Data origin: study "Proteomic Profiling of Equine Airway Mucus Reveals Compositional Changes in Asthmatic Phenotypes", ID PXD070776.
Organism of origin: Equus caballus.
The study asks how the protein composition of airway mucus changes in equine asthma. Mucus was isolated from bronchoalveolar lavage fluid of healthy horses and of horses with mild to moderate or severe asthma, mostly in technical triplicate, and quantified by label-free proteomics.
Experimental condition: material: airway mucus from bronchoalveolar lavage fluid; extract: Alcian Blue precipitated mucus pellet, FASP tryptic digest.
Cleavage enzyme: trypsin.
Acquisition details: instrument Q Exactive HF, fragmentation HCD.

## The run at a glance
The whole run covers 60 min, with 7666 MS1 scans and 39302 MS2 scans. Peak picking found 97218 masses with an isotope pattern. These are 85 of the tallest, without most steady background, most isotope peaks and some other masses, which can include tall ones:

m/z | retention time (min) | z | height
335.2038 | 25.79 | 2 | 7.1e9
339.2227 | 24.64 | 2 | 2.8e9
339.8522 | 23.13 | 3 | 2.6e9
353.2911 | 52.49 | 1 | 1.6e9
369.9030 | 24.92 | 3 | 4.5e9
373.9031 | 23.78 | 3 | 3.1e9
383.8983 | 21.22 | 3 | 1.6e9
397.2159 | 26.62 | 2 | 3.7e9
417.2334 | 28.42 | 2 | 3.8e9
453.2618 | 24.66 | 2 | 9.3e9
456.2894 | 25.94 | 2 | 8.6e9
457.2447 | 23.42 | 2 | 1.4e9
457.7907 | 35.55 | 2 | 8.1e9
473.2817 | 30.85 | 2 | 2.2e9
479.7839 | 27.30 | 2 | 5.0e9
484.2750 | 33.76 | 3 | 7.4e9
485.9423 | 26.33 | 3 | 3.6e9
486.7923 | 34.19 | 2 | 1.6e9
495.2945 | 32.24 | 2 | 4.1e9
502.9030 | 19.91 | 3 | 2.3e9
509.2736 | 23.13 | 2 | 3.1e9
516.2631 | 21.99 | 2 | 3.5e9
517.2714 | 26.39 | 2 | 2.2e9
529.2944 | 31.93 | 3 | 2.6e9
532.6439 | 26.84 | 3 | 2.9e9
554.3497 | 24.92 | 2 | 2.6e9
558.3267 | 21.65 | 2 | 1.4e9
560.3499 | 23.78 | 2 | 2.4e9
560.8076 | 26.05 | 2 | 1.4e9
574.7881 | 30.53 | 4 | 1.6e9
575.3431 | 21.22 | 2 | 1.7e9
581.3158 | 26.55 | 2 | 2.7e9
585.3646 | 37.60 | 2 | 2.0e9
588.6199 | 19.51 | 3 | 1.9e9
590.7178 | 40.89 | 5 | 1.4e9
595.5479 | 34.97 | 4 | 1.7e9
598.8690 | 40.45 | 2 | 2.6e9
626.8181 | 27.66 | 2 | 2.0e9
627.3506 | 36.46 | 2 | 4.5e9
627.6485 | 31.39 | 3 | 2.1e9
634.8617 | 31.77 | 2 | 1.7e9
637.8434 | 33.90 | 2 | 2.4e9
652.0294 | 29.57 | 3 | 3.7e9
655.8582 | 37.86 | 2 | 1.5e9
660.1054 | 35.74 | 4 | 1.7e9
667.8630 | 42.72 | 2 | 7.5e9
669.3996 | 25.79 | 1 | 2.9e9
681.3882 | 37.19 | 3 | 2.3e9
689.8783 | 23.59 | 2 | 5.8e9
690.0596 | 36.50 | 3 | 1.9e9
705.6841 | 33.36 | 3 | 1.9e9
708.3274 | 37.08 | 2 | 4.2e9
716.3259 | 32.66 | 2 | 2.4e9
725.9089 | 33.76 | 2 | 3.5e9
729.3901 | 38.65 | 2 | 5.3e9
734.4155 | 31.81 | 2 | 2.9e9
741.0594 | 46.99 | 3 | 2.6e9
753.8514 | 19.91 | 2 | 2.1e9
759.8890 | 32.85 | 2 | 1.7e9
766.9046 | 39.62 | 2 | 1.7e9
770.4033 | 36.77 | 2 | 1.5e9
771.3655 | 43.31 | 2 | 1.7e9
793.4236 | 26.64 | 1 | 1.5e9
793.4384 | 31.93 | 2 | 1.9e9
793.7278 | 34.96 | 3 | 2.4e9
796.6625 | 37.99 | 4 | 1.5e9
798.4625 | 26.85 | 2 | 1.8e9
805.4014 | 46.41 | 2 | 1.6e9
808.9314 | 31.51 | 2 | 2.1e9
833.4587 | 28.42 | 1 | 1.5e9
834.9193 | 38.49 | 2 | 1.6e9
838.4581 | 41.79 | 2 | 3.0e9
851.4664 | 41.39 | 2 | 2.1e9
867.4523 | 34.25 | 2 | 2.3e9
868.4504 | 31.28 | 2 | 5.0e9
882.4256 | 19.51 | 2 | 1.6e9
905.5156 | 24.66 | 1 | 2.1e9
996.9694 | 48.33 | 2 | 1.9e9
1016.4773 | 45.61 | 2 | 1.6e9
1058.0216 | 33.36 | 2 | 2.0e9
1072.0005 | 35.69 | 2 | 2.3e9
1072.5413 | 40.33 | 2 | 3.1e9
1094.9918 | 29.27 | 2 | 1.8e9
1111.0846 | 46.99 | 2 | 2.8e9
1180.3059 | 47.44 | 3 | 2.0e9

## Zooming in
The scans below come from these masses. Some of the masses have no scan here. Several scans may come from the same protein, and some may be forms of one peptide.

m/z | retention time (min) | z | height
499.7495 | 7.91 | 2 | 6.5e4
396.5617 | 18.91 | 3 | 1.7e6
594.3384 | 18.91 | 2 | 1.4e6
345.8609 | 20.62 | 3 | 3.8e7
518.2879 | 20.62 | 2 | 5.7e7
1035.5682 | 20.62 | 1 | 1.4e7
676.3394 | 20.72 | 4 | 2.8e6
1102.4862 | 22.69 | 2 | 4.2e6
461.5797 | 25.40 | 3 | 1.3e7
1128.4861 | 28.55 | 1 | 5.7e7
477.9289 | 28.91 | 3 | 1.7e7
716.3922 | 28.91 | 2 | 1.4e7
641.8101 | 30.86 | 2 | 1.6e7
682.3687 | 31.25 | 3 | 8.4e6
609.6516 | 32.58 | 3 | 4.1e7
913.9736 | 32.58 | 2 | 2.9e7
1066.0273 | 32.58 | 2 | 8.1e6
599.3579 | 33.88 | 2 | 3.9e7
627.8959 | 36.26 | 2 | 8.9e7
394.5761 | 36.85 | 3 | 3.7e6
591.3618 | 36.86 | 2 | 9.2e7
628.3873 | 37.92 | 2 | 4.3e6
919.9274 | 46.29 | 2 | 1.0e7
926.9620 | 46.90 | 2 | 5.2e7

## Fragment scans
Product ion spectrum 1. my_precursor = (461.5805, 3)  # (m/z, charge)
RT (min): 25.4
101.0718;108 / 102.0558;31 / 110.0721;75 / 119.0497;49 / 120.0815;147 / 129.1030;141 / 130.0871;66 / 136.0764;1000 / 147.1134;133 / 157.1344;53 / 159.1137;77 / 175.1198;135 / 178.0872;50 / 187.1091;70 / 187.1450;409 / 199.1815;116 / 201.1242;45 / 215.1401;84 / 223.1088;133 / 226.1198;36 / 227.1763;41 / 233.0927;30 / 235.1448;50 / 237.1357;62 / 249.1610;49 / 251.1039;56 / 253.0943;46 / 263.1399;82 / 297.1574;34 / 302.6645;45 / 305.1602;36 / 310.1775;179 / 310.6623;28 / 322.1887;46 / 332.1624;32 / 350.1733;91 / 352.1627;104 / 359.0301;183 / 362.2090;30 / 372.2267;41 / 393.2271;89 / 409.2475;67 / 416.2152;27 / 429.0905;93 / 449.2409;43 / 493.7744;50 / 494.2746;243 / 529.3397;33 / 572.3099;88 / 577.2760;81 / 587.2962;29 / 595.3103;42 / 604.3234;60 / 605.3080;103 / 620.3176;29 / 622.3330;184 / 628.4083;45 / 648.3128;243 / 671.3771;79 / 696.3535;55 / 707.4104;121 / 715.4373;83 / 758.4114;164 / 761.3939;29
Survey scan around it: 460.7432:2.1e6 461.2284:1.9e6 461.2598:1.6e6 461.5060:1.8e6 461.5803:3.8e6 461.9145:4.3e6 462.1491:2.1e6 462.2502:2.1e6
Matched peaks:
m/z 175.12: y1 +R
m/z 322.19: y2 +F
m/z 393.23: y3 +A
m/z 494.27: y4 +T
m/z 622.33: y5 +Q
m/z 237.14: b2 +VH
m/z 352.16: b3 +D
m/z 577.28: b6 +PAG
m/z 648.31: b7 +A
m/z 761.39: b8 +L
m/z 305.16: y2-NH3
m/z 604.32: y5-H2O
m/z 605.31: y5-NH3
m/z 302.66: y5-H2O++
m/z 620.32: a7
m/z 226.12: int PAG
m/z 297.16: int PAGA
m/z 101.07: imm(Q)
m/z 110.07: imm(H)
m/z 120.08: imm(F)
Interpretation: VHDPAGALQTAFR (high)
Source protein: Tapasin (TAPBP, F6T753)

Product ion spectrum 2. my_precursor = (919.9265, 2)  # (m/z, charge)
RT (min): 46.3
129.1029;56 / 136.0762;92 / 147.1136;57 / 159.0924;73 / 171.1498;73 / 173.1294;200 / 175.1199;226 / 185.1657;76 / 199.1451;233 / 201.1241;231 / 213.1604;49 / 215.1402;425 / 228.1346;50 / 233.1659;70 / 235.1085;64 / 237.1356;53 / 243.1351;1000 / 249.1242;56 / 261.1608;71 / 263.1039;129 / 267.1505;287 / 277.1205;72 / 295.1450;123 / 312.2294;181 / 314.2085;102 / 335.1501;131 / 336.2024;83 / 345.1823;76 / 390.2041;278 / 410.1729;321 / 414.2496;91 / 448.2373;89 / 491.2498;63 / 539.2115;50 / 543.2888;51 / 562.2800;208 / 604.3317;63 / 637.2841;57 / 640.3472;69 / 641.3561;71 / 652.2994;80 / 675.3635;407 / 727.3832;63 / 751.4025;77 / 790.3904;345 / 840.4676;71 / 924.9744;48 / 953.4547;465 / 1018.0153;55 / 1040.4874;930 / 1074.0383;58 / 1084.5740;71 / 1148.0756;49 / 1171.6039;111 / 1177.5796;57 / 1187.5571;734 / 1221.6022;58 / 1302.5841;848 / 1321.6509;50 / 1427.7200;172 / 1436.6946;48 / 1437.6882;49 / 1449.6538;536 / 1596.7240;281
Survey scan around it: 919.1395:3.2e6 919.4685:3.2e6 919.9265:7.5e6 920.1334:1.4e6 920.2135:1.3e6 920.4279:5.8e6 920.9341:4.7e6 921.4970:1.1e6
Matched peaks:
m/z 175.12: y1 +R
m/z 335.15: y2 +C(cam)
m/z 448.24: y3 +L
m/z 562.28: y4 +N
m/z 675.36: y5 +L
m/z 790.39: y6 +D
m/z 953.45: y7 +Y
m/z 1040.49: y8 +S
m/z 1187.56: y9 +F
m/z 1302.58: y10 +D
m/z 1449.65: y11 +F
m/z 1596.72: y12 +F
m/z 243.14: b2 +LE
m/z 390.20: b3 +F
m/z 652.30: b5 +FD
m/z 215.14: a2
m/z 228.13: int LN
m/z 235.11: int FS
m/z 249.12: int EF-CO
m/z 263.10: int FD
m/z 267.15: int FF-CO
m/z 277.12: int EF
m/z 295.15: int FF
m/z 410.17: int FFD
m/z 136.08: imm(Y)
Interpretation: LEFFDFSYDLNLC(cam)R (high)
Source protein: Serpin family G member 1 (SERPING1, F7CZW9)

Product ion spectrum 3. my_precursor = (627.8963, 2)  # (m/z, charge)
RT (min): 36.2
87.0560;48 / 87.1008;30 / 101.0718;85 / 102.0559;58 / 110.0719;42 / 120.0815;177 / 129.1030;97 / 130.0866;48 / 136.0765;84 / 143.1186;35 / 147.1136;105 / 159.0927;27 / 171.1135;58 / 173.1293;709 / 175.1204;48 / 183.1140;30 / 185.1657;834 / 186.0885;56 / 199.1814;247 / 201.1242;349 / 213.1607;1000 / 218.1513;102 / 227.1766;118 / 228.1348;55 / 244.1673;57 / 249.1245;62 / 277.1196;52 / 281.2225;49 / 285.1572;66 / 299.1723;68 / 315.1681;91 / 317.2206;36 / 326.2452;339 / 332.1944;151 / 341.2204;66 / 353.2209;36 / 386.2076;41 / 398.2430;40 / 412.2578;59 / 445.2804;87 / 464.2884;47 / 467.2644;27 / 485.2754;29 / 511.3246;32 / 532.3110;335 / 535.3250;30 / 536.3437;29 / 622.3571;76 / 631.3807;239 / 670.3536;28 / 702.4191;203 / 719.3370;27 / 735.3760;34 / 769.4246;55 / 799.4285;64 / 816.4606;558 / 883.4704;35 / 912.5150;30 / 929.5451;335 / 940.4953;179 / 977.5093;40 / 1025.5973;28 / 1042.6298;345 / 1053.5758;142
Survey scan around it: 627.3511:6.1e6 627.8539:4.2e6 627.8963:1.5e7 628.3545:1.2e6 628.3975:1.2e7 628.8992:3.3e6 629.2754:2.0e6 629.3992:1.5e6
Matched peaks:
m/z 147.11: y1 +K
m/z 218.15: y2 +A
m/z 332.19: y3 +N
m/z 445.28: y4 +L
m/z 532.31: y5 +S
m/z 631.38: y6 +V
m/z 702.42: y7 +A
m/z 816.46: y8 +N
m/z 929.55: y9 +L
m/z 1042.63: y10 +L
m/z 213.16: b2 +LV
m/z 326.25: b3 +L
m/z 129.10: y1-H2O
m/z 130.09: y1-NH3
m/z 201.12: y2-NH3
m/z 315.17: y3-NH3
m/z 799.43: y8-NH3
m/z 912.52: y9-NH3
m/z 1025.60: y10-NH3
m/z 536.34: b5-NH3
m/z 185.17: a2
m/z 143.12: int AV-CO
m/z 171.11: int AV
m/z 186.09: int NA
m/z 199.18: int LL-CO
m/z 227.18: int LL
m/z 228.13: int LN
m/z 285.16: int NAV
m/z 299.17: int LNA
m/z 341.22: int LLN
m/z 386.21: int SLNA
m/z 398.24: int LNAV
m/z 412.26: int LLNA
m/z 87.06: imm(N)
Interpretation: LVLLNAVSLNAK (high)
Source protein: Serpin family G member 1 (SERPING1, F7CZW9)
Probably mixed in: TVLGNFSAFVAK (2+), giving y3 317.22, y4 464.29, b5 485.28, y5 535.33, y6 622.36, y7 769.42, y8 883.47, y9 940.50, y10 1053.58

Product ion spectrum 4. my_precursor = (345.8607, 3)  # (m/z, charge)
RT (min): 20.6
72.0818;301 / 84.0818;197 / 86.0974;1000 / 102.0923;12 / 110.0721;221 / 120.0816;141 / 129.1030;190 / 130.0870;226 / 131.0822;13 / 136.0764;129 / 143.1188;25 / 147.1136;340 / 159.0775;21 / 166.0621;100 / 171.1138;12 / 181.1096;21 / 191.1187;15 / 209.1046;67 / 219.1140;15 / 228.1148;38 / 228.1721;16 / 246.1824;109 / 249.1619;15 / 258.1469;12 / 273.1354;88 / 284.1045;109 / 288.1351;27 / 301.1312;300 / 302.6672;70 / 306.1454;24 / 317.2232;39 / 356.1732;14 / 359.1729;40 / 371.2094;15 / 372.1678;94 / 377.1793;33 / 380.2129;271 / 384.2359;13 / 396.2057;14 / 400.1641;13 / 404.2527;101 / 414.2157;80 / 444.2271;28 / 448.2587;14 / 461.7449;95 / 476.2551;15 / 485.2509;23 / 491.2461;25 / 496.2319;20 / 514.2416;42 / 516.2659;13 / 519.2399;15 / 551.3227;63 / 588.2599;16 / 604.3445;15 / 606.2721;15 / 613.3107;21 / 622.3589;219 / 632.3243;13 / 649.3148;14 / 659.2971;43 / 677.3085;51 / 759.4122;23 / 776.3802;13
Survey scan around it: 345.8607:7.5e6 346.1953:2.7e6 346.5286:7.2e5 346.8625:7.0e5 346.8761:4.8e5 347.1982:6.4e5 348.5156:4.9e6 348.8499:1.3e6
Matched peaks:
m/z 147.11: y1 +K
m/z 246.18: y2 +V
m/z 317.22: y3 +A
m/z 404.25: y4 +S
m/z 551.32: y5 +F
m/z 622.36: y6 +A
m/z 759.41: y7 +H
m/z 380.21: y7++
m/z 461.74: y8++ +Y
m/z 414.22: b3 +LYH
m/z 485.25: b4 +A
m/z 632.32: b5 +F
m/z 129.10: y1-H2O
m/z 130.09: y1-NH3
m/z 228.17: y2-H2O
m/z 604.34: y6-H2O
m/z 371.21: y7-H2O++
m/z 396.21: b3-H2O
m/z 249.16: a2
m/z 131.08: int SA-CO
m/z 143.12: int AV-CO
m/z 159.08: int SA
m/z 171.11: int AV
m/z 181.11: int HA-CO
m/z 191.12: int AF-CO
m/z 209.10: int HA
m/z 219.11: int AF
m/z 258.15: int SAV
m/z 273.14: int YH-CO
m/z 288.14: int AFS-H2O
m/z 301.13: int YH
m/z 306.15: int AFS
m/z 356.17: int HAF
m/z 372.17: int YHA
m/z 519.24: int YHAF
m/z 72.08: imm(V)
m/z 84.08: imm(K-NH3)
m/z 86.10: imm(L/I)
m/z 110.07: imm(H)
m/z 120.08: imm(F)
m/z 136.08: imm(Y)
Interpretation: LYHAFSAVK (high)
Source protein: Serpin family G member 1 (SERPING1, F7CZW9)

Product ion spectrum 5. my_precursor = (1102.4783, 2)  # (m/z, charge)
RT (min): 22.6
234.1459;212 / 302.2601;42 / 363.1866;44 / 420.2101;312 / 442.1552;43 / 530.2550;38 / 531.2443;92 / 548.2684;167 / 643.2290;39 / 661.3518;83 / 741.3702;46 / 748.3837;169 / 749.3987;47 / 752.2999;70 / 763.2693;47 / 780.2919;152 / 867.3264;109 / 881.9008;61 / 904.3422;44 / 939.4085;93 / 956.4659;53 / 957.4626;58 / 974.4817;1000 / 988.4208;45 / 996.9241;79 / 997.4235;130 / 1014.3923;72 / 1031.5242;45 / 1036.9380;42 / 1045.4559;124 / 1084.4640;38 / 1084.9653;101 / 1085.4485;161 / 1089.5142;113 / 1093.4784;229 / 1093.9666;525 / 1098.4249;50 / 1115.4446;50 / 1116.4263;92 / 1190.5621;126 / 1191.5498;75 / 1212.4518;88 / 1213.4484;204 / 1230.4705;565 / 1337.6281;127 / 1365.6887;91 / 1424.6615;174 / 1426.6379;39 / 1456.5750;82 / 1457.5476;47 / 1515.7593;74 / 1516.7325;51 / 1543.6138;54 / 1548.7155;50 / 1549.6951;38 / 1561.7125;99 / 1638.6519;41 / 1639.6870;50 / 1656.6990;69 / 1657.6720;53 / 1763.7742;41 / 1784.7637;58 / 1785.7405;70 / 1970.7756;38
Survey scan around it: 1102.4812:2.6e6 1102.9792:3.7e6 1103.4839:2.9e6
Matched peaks:
m/z 234.15: y2 +SK
m/z 363.19: y3 +E
m/z 420.21: y4 +G
m/z 548.27: y5 +Q
m/z 661.35: y6 +L
m/z 748.38: y7 +S
m/z 974.48: y9 +PE
m/z 1089.51: y10 +D
m/z 1190.56: y11 +T
m/z 1337.63: y12 +F
m/z 1424.66: y13 +S
m/z 1561.71: y14 +H
m/z 881.90: y16++ +SN
m/z 939.41: y17++ +D
m/z 996.92: y18++ +D
m/z 1045.46: y19++ +P
m/z 442.16: b4
m/z 643.23: b6 +SN
m/z 780.29: b7 +H
m/z 867.33: b8 +S
m/z 1014.39: b9 +F
m/z 1115.44: b10 +T
m/z 1230.47: b11 +D
m/z 1456.58: b13 +PE
m/z 1543.61: b14 +S
m/z 1656.70: b15 +L
m/z 1784.76: b16 +Q
m/z 1970.78: b18 +GE
m/z 530.26: y5-H2O
m/z 531.24: y5-NH3
m/z 956.47: y9-H2O
m/z 957.46: y9-NH3
m/z 988.42: y18-NH3++
m/z 1036.94: y19-NH3++
m/z 763.27: b7-NH3
m/z 1098.42: b10-NH3
m/z 1212.45: b11-H2O
m/z 1213.45: b11-NH3
m/z 1638.65: b15-H2O
m/z 752.30: a7
m/z 1093.48: precursor-H2O++
m/z 1093.97: precursor-NH3++
m/z 997.42: y18++ iso1
Interpretation: NPDDSNHSFTDPESLQGESK (high)
Source protein: Serpin family G member 1 (SERPING1, F7CZW9)

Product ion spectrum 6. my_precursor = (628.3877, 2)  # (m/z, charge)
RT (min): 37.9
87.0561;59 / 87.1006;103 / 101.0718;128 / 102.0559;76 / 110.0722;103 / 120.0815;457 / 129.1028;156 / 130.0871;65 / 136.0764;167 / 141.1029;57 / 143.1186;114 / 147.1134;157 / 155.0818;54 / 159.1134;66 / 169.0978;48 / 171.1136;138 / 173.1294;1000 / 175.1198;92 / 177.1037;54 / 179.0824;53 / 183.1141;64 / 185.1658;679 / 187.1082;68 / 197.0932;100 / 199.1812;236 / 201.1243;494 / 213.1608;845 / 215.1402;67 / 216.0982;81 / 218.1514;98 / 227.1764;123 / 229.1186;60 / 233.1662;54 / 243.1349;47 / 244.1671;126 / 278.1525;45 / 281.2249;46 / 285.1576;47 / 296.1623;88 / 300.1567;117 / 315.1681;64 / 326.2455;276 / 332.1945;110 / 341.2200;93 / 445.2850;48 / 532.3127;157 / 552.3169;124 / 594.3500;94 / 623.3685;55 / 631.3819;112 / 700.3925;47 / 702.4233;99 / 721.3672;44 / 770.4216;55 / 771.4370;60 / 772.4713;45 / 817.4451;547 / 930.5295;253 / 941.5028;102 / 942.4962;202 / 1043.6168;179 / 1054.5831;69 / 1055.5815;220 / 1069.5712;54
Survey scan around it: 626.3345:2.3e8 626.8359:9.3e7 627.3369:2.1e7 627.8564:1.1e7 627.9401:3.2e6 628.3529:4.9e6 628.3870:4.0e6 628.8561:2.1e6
Compared with scan 3, the neutral mass is about 0.98 Da heavier. Recurring here: that scan's b2, b3, y1, y2, y3, y5, y6 and y7. Moved by the same mass: scan 3's y8 to 817.45, y9 to 930.53, y10 to 1043.62.
Matched peaks:
m/z 147.11: y1 +K
m/z 218.15: y2 +A
m/z 332.19: y3 +N
m/z 532.31: y5 +SL
m/z 631.38: y6 +V
m/z 702.42: y7 +A
m/z 817.45: y8 +N(deam)
m/z 930.53: y9 +L
m/z 1043.62: y10 +L
m/z 213.16: b2 +LV
m/z 326.25: b3 +L
m/z 129.10: y1-H2O
m/z 130.09: y1-NH3
m/z 201.12: y2-NH3
m/z 315.17: y3-NH3
m/z 185.17: a2
m/z 143.12: int AV-CO
m/z 159.11: int VS-CO
m/z 169.10: int VS-H2O
m/z 171.11: int AV
m/z 187.11: int VS
m/z 199.18: int LL-CO
m/z 227.18: int LL
m/z 229.12: int LN(deam)
m/z 300.16: int LN(deam)A
m/z 87.06: imm(N)
Interpretation: LVLLN(deam)AVSLNAK (high)
Source protein: Serpin family G member 1 (SERPING1, F7CZW9)

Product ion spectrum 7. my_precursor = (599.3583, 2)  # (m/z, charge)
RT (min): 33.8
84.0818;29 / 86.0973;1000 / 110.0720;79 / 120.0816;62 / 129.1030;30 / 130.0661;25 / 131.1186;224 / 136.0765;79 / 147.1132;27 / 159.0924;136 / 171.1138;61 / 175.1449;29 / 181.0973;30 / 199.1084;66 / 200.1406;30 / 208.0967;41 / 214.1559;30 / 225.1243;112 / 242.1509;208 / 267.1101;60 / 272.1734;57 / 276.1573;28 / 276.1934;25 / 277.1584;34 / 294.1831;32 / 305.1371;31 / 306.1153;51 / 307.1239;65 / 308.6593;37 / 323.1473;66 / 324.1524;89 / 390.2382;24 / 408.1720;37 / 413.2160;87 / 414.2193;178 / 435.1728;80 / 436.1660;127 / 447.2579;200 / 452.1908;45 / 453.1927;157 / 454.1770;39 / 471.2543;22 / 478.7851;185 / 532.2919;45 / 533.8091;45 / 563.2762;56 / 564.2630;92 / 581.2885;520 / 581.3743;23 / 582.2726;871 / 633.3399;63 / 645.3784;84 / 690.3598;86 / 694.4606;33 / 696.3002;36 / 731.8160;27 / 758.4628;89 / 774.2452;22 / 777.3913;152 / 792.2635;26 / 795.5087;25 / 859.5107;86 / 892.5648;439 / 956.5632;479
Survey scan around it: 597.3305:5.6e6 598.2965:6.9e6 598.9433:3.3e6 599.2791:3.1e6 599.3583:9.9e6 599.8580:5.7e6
Matched peaks:
m/z 272.17: y2 +PR
m/z 532.29: y4 +M(ox)I
m/z 645.38: y5 +L
m/z 758.46: y6 +L
m/z 859.51: y7 +T
m/z 956.56: y8 +P
m/z 478.79: y8++
m/z 242.15: b2 +IQ
m/z 694.46: y6-CH4SO
m/z 795.51: y7-CH4SO
m/z 892.56: y8-CH4SO
m/z 533.81: y9-H2O++
m/z 225.12: b2-NH3
m/z 214.16: a2
m/z 86.10: imm(L/I)
Interpretation: IQPTLLM(ox)IPR (high)
Source protein: Serpin family G member 1 (SERPING1, F7CZW9)

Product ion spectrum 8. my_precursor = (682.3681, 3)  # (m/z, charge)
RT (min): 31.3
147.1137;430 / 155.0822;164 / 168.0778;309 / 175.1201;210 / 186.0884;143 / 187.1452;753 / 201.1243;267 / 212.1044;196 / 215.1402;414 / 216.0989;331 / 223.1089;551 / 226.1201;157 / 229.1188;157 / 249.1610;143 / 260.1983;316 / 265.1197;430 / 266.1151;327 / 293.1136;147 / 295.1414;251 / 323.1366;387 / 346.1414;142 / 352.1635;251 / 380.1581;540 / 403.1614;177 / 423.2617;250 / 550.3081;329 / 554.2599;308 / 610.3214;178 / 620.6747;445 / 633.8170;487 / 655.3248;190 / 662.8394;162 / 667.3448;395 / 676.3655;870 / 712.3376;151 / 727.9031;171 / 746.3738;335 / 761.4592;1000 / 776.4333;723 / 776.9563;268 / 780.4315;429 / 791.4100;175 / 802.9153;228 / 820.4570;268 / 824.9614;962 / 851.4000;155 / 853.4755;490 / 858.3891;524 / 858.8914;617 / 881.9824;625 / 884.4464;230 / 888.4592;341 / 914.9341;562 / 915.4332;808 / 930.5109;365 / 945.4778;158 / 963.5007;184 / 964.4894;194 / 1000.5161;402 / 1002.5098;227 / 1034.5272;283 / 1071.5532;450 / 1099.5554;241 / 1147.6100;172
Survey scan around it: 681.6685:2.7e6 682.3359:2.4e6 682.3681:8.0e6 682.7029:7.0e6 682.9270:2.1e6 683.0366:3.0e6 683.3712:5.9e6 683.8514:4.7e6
Matched peaks:
m/z 147.11: y1 +K
m/z 260.20: y2 +L
m/z 423.26: y3 +Y
m/z 761.46: y6 +PQL
m/z 727.90: y12++
m/z 776.43: y13++ +P
m/z 824.96: y14++ +P
m/z 853.48: y15++ +G
m/z 881.98: y16++ +G
m/z 930.51: y17++ +P
m/z 620.67: y17+++
m/z 186.09: b2 +QG
m/z 168.08: b2-H2O
m/z 266.12: b3-NH3
m/z 323.14: b4-NH3
m/z 380.16: b5-NH3
m/z 633.82: b13-H2O++
m/z 746.37: b15-H2O++
m/z 802.92: b16-H2O++
m/z 884.45: b17-H2O++
m/z 676.37: precursor-H2O+++
m/z 155.08: int GP
m/z 201.12: int DL-CO
m/z 212.10: int GPG
m/z 226.12: int PQ
m/z 229.12: int DL
Interpretation: QGPGGPPPRPDLDPQLYLK (high)
Source protein: Tapasin (TAPBP, F6T753)

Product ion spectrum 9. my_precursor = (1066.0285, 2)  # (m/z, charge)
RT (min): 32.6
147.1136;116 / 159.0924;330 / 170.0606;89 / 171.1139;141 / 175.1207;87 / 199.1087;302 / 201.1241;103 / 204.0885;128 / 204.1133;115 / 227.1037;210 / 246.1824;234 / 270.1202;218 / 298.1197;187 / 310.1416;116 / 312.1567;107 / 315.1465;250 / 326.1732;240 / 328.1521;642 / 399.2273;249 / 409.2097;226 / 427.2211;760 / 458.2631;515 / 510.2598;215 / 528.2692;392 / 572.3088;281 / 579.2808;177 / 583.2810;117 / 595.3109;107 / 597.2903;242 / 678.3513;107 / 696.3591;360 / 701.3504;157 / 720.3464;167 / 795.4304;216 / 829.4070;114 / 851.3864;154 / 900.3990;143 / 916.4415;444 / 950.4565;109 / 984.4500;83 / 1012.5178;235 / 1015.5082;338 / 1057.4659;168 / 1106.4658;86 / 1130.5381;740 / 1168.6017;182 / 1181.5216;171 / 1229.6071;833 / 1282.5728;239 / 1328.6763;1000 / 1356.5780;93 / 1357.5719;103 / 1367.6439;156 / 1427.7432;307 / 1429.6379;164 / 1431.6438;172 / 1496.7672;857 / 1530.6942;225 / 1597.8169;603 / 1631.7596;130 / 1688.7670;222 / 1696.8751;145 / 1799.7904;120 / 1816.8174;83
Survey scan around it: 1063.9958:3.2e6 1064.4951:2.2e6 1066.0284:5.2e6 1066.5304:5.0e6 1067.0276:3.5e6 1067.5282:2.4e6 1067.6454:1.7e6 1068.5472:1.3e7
Matched peaks: nothing assigned
Interpretation: unidentified

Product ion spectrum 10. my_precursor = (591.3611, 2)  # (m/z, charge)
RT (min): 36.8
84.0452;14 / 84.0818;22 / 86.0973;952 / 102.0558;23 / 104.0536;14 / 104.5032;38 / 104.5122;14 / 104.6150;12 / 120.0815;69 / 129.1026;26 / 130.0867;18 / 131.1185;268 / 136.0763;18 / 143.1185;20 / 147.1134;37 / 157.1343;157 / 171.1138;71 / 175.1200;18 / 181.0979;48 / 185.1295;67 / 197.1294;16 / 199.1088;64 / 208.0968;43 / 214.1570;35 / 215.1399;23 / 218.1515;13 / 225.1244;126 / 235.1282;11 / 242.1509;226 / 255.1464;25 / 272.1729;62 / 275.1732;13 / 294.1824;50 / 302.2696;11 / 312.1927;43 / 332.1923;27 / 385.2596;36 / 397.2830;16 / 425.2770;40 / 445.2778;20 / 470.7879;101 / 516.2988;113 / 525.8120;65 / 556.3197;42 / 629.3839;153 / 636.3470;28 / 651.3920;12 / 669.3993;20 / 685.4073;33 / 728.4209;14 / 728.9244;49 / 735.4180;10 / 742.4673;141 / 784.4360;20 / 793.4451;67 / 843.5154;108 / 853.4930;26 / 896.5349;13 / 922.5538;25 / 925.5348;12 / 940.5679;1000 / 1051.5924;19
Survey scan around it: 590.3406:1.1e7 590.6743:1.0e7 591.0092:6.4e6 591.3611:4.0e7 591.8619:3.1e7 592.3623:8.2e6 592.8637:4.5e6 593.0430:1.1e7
Against scan 7, the neutral mass is about 15.99 Da lighter. Recurring here: that scan's b2 and y2. Shifted by that mass: that scan's y4 to 516.30, y5 to 629.38, y6 to 742.47, y7 to 843.52, y8 to 940.57.
Matched peaks:
m/z 175.12: y1 +R
m/z 272.17: y2 +P
m/z 385.26: y3 +I
m/z 516.30: y4 +M
m/z 629.38: y5 +L
m/z 742.47: y6 +L
m/z 843.52: y7 +T
m/z 940.57: y8 +P
m/z 470.79: y8++
m/z 242.15: b2 +IQ
m/z 255.15: y2-NH3
m/z 922.55: y8-H2O
m/z 1051.59: y9-NH3
m/z 525.81: y9-H2O++
m/z 225.12: b2-NH3
m/z 214.16: a2
m/z 171.11: int PT-CO
m/z 181.10: int PT-H2O
m/z 197.13: int TL-H2O
m/z 199.11: int PT
m/z 215.14: int TL
m/z 294.18: int PTL-H2O
m/z 312.19: int PTL
m/z 425.28: int PTLL
m/z 556.32: int PTLLM
m/z 669.40: int PTLLMI
m/z 84.05: imm(Q-NH3)
m/z 86.10: imm(L/I)
m/z 104.05: imm(M)
Interpretation: IQPTLLMIPR (high)
Source protein: Serpin family G member 1 (SERPING1, F7CZW9)

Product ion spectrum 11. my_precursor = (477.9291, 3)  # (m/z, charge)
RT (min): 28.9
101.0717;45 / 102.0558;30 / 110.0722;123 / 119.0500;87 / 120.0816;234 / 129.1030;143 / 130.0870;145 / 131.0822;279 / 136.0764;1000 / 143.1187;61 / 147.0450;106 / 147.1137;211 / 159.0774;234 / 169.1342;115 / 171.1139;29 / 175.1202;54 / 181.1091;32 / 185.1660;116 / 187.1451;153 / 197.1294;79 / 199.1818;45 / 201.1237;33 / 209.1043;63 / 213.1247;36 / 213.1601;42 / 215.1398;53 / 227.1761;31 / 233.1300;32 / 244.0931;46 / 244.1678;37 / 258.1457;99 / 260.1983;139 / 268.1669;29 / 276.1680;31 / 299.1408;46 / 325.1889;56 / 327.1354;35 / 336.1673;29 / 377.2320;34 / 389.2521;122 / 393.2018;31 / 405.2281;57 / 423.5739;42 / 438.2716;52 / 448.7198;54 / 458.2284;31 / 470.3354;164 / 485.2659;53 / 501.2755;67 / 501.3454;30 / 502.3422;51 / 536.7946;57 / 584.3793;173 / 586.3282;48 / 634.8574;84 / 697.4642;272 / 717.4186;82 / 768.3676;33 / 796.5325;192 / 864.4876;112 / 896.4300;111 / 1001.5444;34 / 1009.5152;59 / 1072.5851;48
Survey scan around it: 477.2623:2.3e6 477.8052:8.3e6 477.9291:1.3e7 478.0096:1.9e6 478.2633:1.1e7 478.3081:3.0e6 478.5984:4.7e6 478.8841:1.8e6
Matched peaks:
m/z 147.11: y1 +K
m/z 260.20: y2 +L
m/z 187.15: y3++ +I
m/z 501.35: y4 +Q
m/z 717.42: y6 +TD
m/z 864.49: y7 +F
m/z 1001.54: y8 +H
m/z 501.28: y8++
m/z 1072.59: y9 +A
m/z 536.79: y9++
m/z 586.33: y10++ +V
m/z 634.86: y11++ +P
m/z 423.57: y11+++
m/z 129.10: y1-H2O
m/z 130.09: y1-NH3
m/z 233.13: a2
m/z 143.12: int VA-CO
m/z 169.13: int PV-CO
m/z 171.11: int VA
m/z 181.11: int AH-CO
m/z 197.13: int PV
m/z 199.18: int IL-CO
m/z 209.10: int AH
m/z 227.18: int IL
m/z 244.09: int DQ
m/z 268.17: int PVA
m/z 405.23: int PVAH
m/z 458.23: int TDQI
m/z 101.07: imm(Q)
m/z 110.07: imm(H)
m/z 120.08: imm(F)
m/z 136.08: imm(Y)
Interpretation: YPVAHFTDQILK (high)
Source protein: Serpin family G member 1 (SERPING1, F7CZW9)

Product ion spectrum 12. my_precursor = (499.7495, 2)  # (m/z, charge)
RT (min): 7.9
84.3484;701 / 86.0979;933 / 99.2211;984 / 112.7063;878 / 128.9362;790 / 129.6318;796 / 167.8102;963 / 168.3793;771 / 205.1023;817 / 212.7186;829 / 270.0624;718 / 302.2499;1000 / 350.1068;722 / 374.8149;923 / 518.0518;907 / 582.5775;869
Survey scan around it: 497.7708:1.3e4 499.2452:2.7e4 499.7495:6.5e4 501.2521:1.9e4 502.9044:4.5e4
Matched peaks:
m/z 350.11: b3 +SM(ox)D
m/z 86.10: imm(L/I)
Interpretation: SM(ox)DEFLLK (low)
Source protein: Unconventional myosin-IXa (MYO9A, A0A9L0SV38), if the peptide is right

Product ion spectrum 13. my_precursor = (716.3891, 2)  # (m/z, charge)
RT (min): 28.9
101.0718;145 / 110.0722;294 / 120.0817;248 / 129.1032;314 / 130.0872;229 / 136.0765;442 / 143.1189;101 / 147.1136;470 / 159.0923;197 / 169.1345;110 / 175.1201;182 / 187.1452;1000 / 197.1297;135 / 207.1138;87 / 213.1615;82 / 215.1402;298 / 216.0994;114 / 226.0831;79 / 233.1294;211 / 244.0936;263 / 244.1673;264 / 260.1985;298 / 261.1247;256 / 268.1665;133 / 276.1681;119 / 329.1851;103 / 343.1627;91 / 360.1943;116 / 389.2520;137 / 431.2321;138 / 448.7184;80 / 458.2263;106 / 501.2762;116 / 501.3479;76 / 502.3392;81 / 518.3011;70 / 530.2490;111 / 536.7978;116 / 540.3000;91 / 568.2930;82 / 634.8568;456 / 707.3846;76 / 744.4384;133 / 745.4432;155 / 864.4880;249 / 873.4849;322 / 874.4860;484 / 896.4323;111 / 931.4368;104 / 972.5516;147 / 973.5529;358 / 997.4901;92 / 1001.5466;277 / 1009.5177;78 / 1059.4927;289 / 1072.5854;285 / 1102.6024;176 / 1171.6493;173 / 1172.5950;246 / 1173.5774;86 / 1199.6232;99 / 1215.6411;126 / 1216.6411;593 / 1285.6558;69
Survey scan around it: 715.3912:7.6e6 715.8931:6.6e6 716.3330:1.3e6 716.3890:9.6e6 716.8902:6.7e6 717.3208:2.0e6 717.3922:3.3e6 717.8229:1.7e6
Same neutral mass as scan 11, at another charge and at about the same time. Recurring here: that scan's y2, y4, y7, y8, y8++, y9, y9++ and y11++.
Matched peaks:
m/z 147.11: y1 +K
m/z 260.20: y2 +L
m/z 501.35: y4 +QI
m/z 864.49: y7 +FTD
m/z 1001.55: y8 +H
m/z 501.28: y8++
m/z 1072.59: y9 +A
m/z 536.80: y9++
m/z 1171.65: y10 +V
m/z 634.86: y11++ +P
m/z 261.12: b2 +YP
m/z 360.19: b3 +V
m/z 431.23: b4 +A
m/z 568.29: b5 +H
m/z 931.44: b8 +FTD
m/z 1059.49: b9 +Q
m/z 530.25: b9++
m/z 1285.66: b11 +IL
m/z 129.10: y1-H2O
m/z 130.09: y1-NH3
m/z 233.13: a2
m/z 540.30: a5
m/z 707.38: precursor-H2O++
m/z 169.13: int PV-CO
m/z 197.13: int PV
m/z 216.10: int DQ-CO
m/z 244.09: int DQ
m/z 268.17: int PVA
m/z 458.23: int TDQI
m/z 101.07: imm(Q)
m/z 110.07: imm(H)
m/z 120.08: imm(F)
m/z 136.08: imm(Y)
Interpretation: YPVAHFTDQILK (high)
Source protein: Serpin family G member 1 (SERPING1, F7CZW9)

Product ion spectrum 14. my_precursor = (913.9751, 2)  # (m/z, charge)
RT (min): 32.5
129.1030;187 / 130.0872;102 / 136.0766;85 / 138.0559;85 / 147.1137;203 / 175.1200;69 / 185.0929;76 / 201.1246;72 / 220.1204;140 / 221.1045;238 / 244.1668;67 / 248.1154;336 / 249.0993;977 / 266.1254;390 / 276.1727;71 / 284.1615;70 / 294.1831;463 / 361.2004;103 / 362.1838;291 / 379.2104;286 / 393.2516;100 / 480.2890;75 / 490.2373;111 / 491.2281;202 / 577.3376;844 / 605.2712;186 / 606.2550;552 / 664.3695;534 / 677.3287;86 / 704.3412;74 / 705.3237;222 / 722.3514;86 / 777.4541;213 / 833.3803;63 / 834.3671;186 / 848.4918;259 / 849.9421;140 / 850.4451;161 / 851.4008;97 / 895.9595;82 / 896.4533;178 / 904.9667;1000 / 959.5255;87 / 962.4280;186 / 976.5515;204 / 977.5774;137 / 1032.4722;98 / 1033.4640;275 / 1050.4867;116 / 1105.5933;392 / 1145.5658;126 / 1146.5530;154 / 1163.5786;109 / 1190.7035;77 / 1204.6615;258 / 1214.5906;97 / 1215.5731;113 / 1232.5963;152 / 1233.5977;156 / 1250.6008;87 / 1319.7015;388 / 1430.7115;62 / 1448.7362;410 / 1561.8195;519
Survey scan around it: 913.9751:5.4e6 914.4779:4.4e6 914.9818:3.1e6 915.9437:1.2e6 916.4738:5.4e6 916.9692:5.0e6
Matched peaks:
m/z 147.11: y1 +K
m/z 294.18: y2 +F
m/z 393.25: y3 +V
m/z 480.29: y4 +S
m/z 577.34: y5 +P
m/z 664.37: y6 +S
m/z 777.45: y7 +L
m/z 848.49: y8 +A
m/z 976.55: y9 +Q
m/z 1105.59: y10 +E
m/z 1204.66: y11 +V
m/z 1319.70: y12 +D
m/z 1448.74: y13 +E
m/z 1561.82: y14 +L
m/z 849.94: y15++ +H
m/z 266.13: b2 +QH
m/z 379.21: b3 +L
m/z 722.35: b6 +EDV
m/z 851.40: b7 +E
m/z 1050.49: b9 +QA
m/z 1163.58: b10 +L
m/z 1250.60: b11 +S
m/z 129.10: y1-H2O
m/z 130.09: y1-NH3
m/z 276.17: y2-H2O
m/z 959.53: y9-NH3
m/z 1430.71: y13-H2O
m/z 248.12: b2-H2O
m/z 249.10: b2-NH3
m/z 361.20: b3-H2O
m/z 362.18: b3-NH3
m/z 491.23: b4-NH3
m/z 605.27: b5-H2O
m/z 606.26: b5-NH3
m/z 704.34: b6-H2O
m/z 705.32: b6-NH3
m/z 833.38: b7-H2O
m/z 834.37: b7-NH3
m/z 962.43: b8-NH3
m/z 1032.47: b9-H2O
m/z 1033.46: b9-NH3
m/z 1145.57: b10-H2O
m/z 1146.55: b10-NH3
m/z 1232.60: b11-H2O
m/z 904.97: precursor-H2O++
m/z 185.09: int SP
m/z 201.12: int LS
m/z 284.16: int PSV
m/z 850.45: y15++ iso1
m/z 1233.60: b11-H2O iso1
Interpretation: QHLEDVEQALSPSVFK (high)
Source protein: Serpin family G member 1 (SERPING1, F7CZW9)

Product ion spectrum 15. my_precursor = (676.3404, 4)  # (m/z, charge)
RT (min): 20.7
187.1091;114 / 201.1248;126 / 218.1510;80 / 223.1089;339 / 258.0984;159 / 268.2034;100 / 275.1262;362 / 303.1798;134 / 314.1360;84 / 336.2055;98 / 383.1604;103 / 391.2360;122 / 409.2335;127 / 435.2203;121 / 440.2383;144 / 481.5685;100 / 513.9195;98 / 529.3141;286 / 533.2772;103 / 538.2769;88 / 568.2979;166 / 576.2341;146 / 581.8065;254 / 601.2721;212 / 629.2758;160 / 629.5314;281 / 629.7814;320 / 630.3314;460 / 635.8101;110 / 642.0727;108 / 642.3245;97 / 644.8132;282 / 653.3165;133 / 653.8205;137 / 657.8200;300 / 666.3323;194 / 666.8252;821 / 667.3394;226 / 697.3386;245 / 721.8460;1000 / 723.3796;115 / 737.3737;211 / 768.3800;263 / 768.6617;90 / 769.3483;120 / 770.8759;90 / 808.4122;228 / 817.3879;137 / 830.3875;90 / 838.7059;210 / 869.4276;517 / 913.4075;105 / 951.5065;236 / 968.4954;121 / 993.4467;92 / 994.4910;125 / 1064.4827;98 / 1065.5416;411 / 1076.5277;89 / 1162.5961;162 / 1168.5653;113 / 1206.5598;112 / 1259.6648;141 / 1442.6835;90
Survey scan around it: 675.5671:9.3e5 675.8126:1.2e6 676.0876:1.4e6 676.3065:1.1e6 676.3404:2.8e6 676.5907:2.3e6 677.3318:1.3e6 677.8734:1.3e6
Matched peaks:
m/z 303.18: y3 +GAR
m/z 440.24: y4 +H
m/z 568.30: y5 +Q
m/z 697.34: y6 +E
m/z 768.38: y7 +A
m/z 869.43: y8 +T
m/z 435.22: y8++
m/z 968.50: y9 +V
m/z 1065.54: y10 +P
m/z 533.28: y10++
m/z 1162.60: y11 +P
m/z 581.81: y11++
m/z 1259.66: y12 +P
m/z 630.33: y12++
m/z 723.38: y21+++
m/z 275.13: b2 +HH
m/z 1064.48: b11
m/z 601.27: b12++ +H
m/z 657.82: b13++ +L
m/z 1442.68: b14 +Q
m/z 721.85: b14++
m/z 481.57: b14+++
m/z 513.92: b15+++ +P
m/z 994.49: b20-NH3++
m/z 187.11: int SV
m/z 201.12: int SL
m/z 391.24: int PPPV
Interpretation: HHSDGSVSLSGHLQPPPVTAEQHGAR picked at isotope +1 (high)
Source protein: Tapasin (TAPBP, F6T753)

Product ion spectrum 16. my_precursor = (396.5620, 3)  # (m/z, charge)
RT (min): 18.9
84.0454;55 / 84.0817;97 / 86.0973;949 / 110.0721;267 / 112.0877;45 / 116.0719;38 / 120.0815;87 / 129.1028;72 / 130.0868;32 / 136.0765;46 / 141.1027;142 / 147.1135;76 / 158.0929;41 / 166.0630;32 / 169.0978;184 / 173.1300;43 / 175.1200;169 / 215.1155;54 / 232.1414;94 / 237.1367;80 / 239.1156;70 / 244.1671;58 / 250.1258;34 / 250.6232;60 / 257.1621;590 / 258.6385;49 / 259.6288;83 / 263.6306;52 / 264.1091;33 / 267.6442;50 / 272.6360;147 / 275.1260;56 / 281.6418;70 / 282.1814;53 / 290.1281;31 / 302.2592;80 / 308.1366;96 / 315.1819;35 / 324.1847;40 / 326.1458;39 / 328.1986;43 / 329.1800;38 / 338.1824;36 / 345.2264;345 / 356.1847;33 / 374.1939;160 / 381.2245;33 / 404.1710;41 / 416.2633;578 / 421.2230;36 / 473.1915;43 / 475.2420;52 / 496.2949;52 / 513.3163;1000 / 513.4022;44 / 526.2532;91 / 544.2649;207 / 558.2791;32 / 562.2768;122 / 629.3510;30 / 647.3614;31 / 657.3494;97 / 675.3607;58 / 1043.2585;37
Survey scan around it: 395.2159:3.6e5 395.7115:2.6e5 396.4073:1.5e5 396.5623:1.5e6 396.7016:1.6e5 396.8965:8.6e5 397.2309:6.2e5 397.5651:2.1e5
Matched peaks:
m/z 175.12: y1 +R
m/z 232.14: y2 +G
m/z 345.23: y3 +L
m/z 416.26: y4 +A
m/z 513.32: y5 +P
m/z 257.16: y5++
m/z 237.14: b2 +VH
m/z 374.19: b3 +H
m/z 475.24: b4 +T
m/z 562.28: b5 +S
m/z 281.64: b5++
m/z 675.36: b6 +L
m/z 338.18: b6++
m/z 158.09: y1-NH3
m/z 215.12: y2-NH3
m/z 328.20: y3-NH3
m/z 496.29: y5-NH3
m/z 356.18: b3-H2O
m/z 544.26: b5-H2O
m/z 272.64: b5-H2O++
m/z 657.35: b6-H2O
m/z 329.18: b6-H2O++
m/z 647.36: a6
m/z 141.10: int PA-CO
m/z 169.10: int PA
m/z 239.12: int HT
m/z 275.13: int HH
m/z 282.18: int LPA
m/z 308.14: int HTS-H2O
m/z 326.15: int HTS
m/z 86.10: imm(L/I)
m/z 110.07: imm(H)
m/z 112.09: imm(R-NH3)
Interpretation: VHHTSLPALGR (high)
Source protein: Tapasin (TAPBP, F6T753)

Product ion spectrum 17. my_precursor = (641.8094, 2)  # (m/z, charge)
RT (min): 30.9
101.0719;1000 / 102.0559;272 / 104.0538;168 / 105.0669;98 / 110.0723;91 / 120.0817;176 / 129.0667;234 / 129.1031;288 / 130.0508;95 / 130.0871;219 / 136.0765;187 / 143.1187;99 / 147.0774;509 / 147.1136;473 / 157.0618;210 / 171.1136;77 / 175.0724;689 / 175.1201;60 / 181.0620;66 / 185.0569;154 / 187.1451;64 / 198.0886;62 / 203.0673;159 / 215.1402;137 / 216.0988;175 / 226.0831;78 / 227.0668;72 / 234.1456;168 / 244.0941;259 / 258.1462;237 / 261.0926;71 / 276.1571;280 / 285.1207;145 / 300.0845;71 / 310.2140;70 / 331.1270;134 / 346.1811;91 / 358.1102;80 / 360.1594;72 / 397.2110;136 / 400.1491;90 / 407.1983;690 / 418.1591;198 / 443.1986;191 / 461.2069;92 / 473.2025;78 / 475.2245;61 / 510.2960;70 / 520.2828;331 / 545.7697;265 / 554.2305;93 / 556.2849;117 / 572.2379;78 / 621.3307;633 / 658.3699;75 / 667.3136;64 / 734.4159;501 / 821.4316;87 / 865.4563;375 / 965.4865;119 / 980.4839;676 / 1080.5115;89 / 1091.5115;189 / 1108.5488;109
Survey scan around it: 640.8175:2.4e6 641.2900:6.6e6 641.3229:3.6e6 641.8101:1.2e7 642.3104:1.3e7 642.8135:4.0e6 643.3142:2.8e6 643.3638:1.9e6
Matched peaks:
m/z 147.11: y1 +K
m/z 276.16: y2 +E
m/z 407.20: y3 +M
m/z 520.28: y4 +I
m/z 621.33: y5 +T
m/z 734.42: y6 +L
m/z 865.46: y7 +M
m/z 980.48: y8 +D
m/z 1108.55: y9 +Q
m/z 175.07: b2 +SS
m/z 418.16: b4 +QD
m/z 129.10: y1-H2O
m/z 130.09: y1-NH3
m/z 258.15: y2-H2O
m/z 1091.51: y9-NH3
m/z 545.77: y9-H2O++
m/z 157.06: b2-H2O
m/z 285.12: b3-H2O
m/z 400.15: b4-H2O
m/z 147.08: a2
m/z 187.15: int LT-CO
m/z 198.09: int SQ-H2O
m/z 215.14: int LT
m/z 216.10: int SQ
m/z 244.09: int QD
m/z 261.09: int ME
m/z 331.13: int SQD
m/z 346.18: int MLT
m/z 360.16: int DML
m/z 461.21: int DMLT
m/z 475.22: int TIME
m/z 101.07: imm(Q)
m/z 102.06: imm(E)
m/z 104.05: imm(M)
Interpretation: SSQDMLTIMEK (high)
Source protein: Serpin family G member 1 (SERPING1, F7CZW9)

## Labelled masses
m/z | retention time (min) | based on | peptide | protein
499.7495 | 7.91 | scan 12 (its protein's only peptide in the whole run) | SM(ox)DEFLLK (uncertain) | MYO9A, if the peptide is right (rests on one peptide)
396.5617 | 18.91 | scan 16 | VHHTSLPALGR | TAPBP
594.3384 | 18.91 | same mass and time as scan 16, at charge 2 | VHHTSLPALGR | TAPBP
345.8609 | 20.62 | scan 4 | LYHAFSAVK | SERPING1
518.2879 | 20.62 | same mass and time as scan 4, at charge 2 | LYHAFSAVK | SERPING1
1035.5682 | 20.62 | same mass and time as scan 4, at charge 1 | LYHAFSAVK | SERPING1
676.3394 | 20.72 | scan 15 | HHSDGSVSLSGHLQPPPVTAEQHGAR picked at isotope +1 | TAPBP
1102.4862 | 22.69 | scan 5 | NPDDSNHSFTDPESLQGESK | SERPING1
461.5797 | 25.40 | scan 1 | VHDPAGALQTAFR | TAPBP
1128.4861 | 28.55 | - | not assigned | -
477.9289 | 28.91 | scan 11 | YPVAHFTDQILK | SERPING1
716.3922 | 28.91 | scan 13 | YPVAHFTDQILK | SERPING1
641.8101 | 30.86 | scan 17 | SSQDMLTIMEK | SERPING1
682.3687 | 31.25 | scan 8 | QGPGGPPPRPDLDPQLYLK | TAPBP
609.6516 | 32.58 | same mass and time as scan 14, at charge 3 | QHLEDVEQALSPSVFK | SERPING1
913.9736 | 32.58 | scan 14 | QHLEDVEQALSPSVFK | SERPING1
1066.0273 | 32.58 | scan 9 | not assigned | -
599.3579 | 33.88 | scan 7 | IQPTLLM(ox)IPR | SERPING1
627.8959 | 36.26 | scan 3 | LVLLNAVSLNAK | SERPING1
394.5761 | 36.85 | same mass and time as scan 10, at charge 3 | IQPTLLMIPR | SERPING1
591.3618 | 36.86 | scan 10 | IQPTLLMIPR | SERPING1
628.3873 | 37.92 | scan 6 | LVLLN(deam)AVSLNAK | SERPING1
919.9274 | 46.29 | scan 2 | LEFFDFSYDLNLC(cam)R | SERPING1
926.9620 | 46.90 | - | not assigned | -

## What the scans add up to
- Scans 1, 8, 15 and 16: 4 peptides of Tapasin (TAPBP, F6T753). These scans cover residues 49-80, 434-459 and 464-474 of its 529 residues.
- Scans 2, 3, 4, 5, 6, 7, 10, 11, 13, 14 and 17: 8 peptides of Serpin family G member 1 (SERPING1, F7CZW9). These scans cover residues 116-135, 221-229, 355-366, 398-409, 433-448, 459-468 and 473-497 of its 568 residues.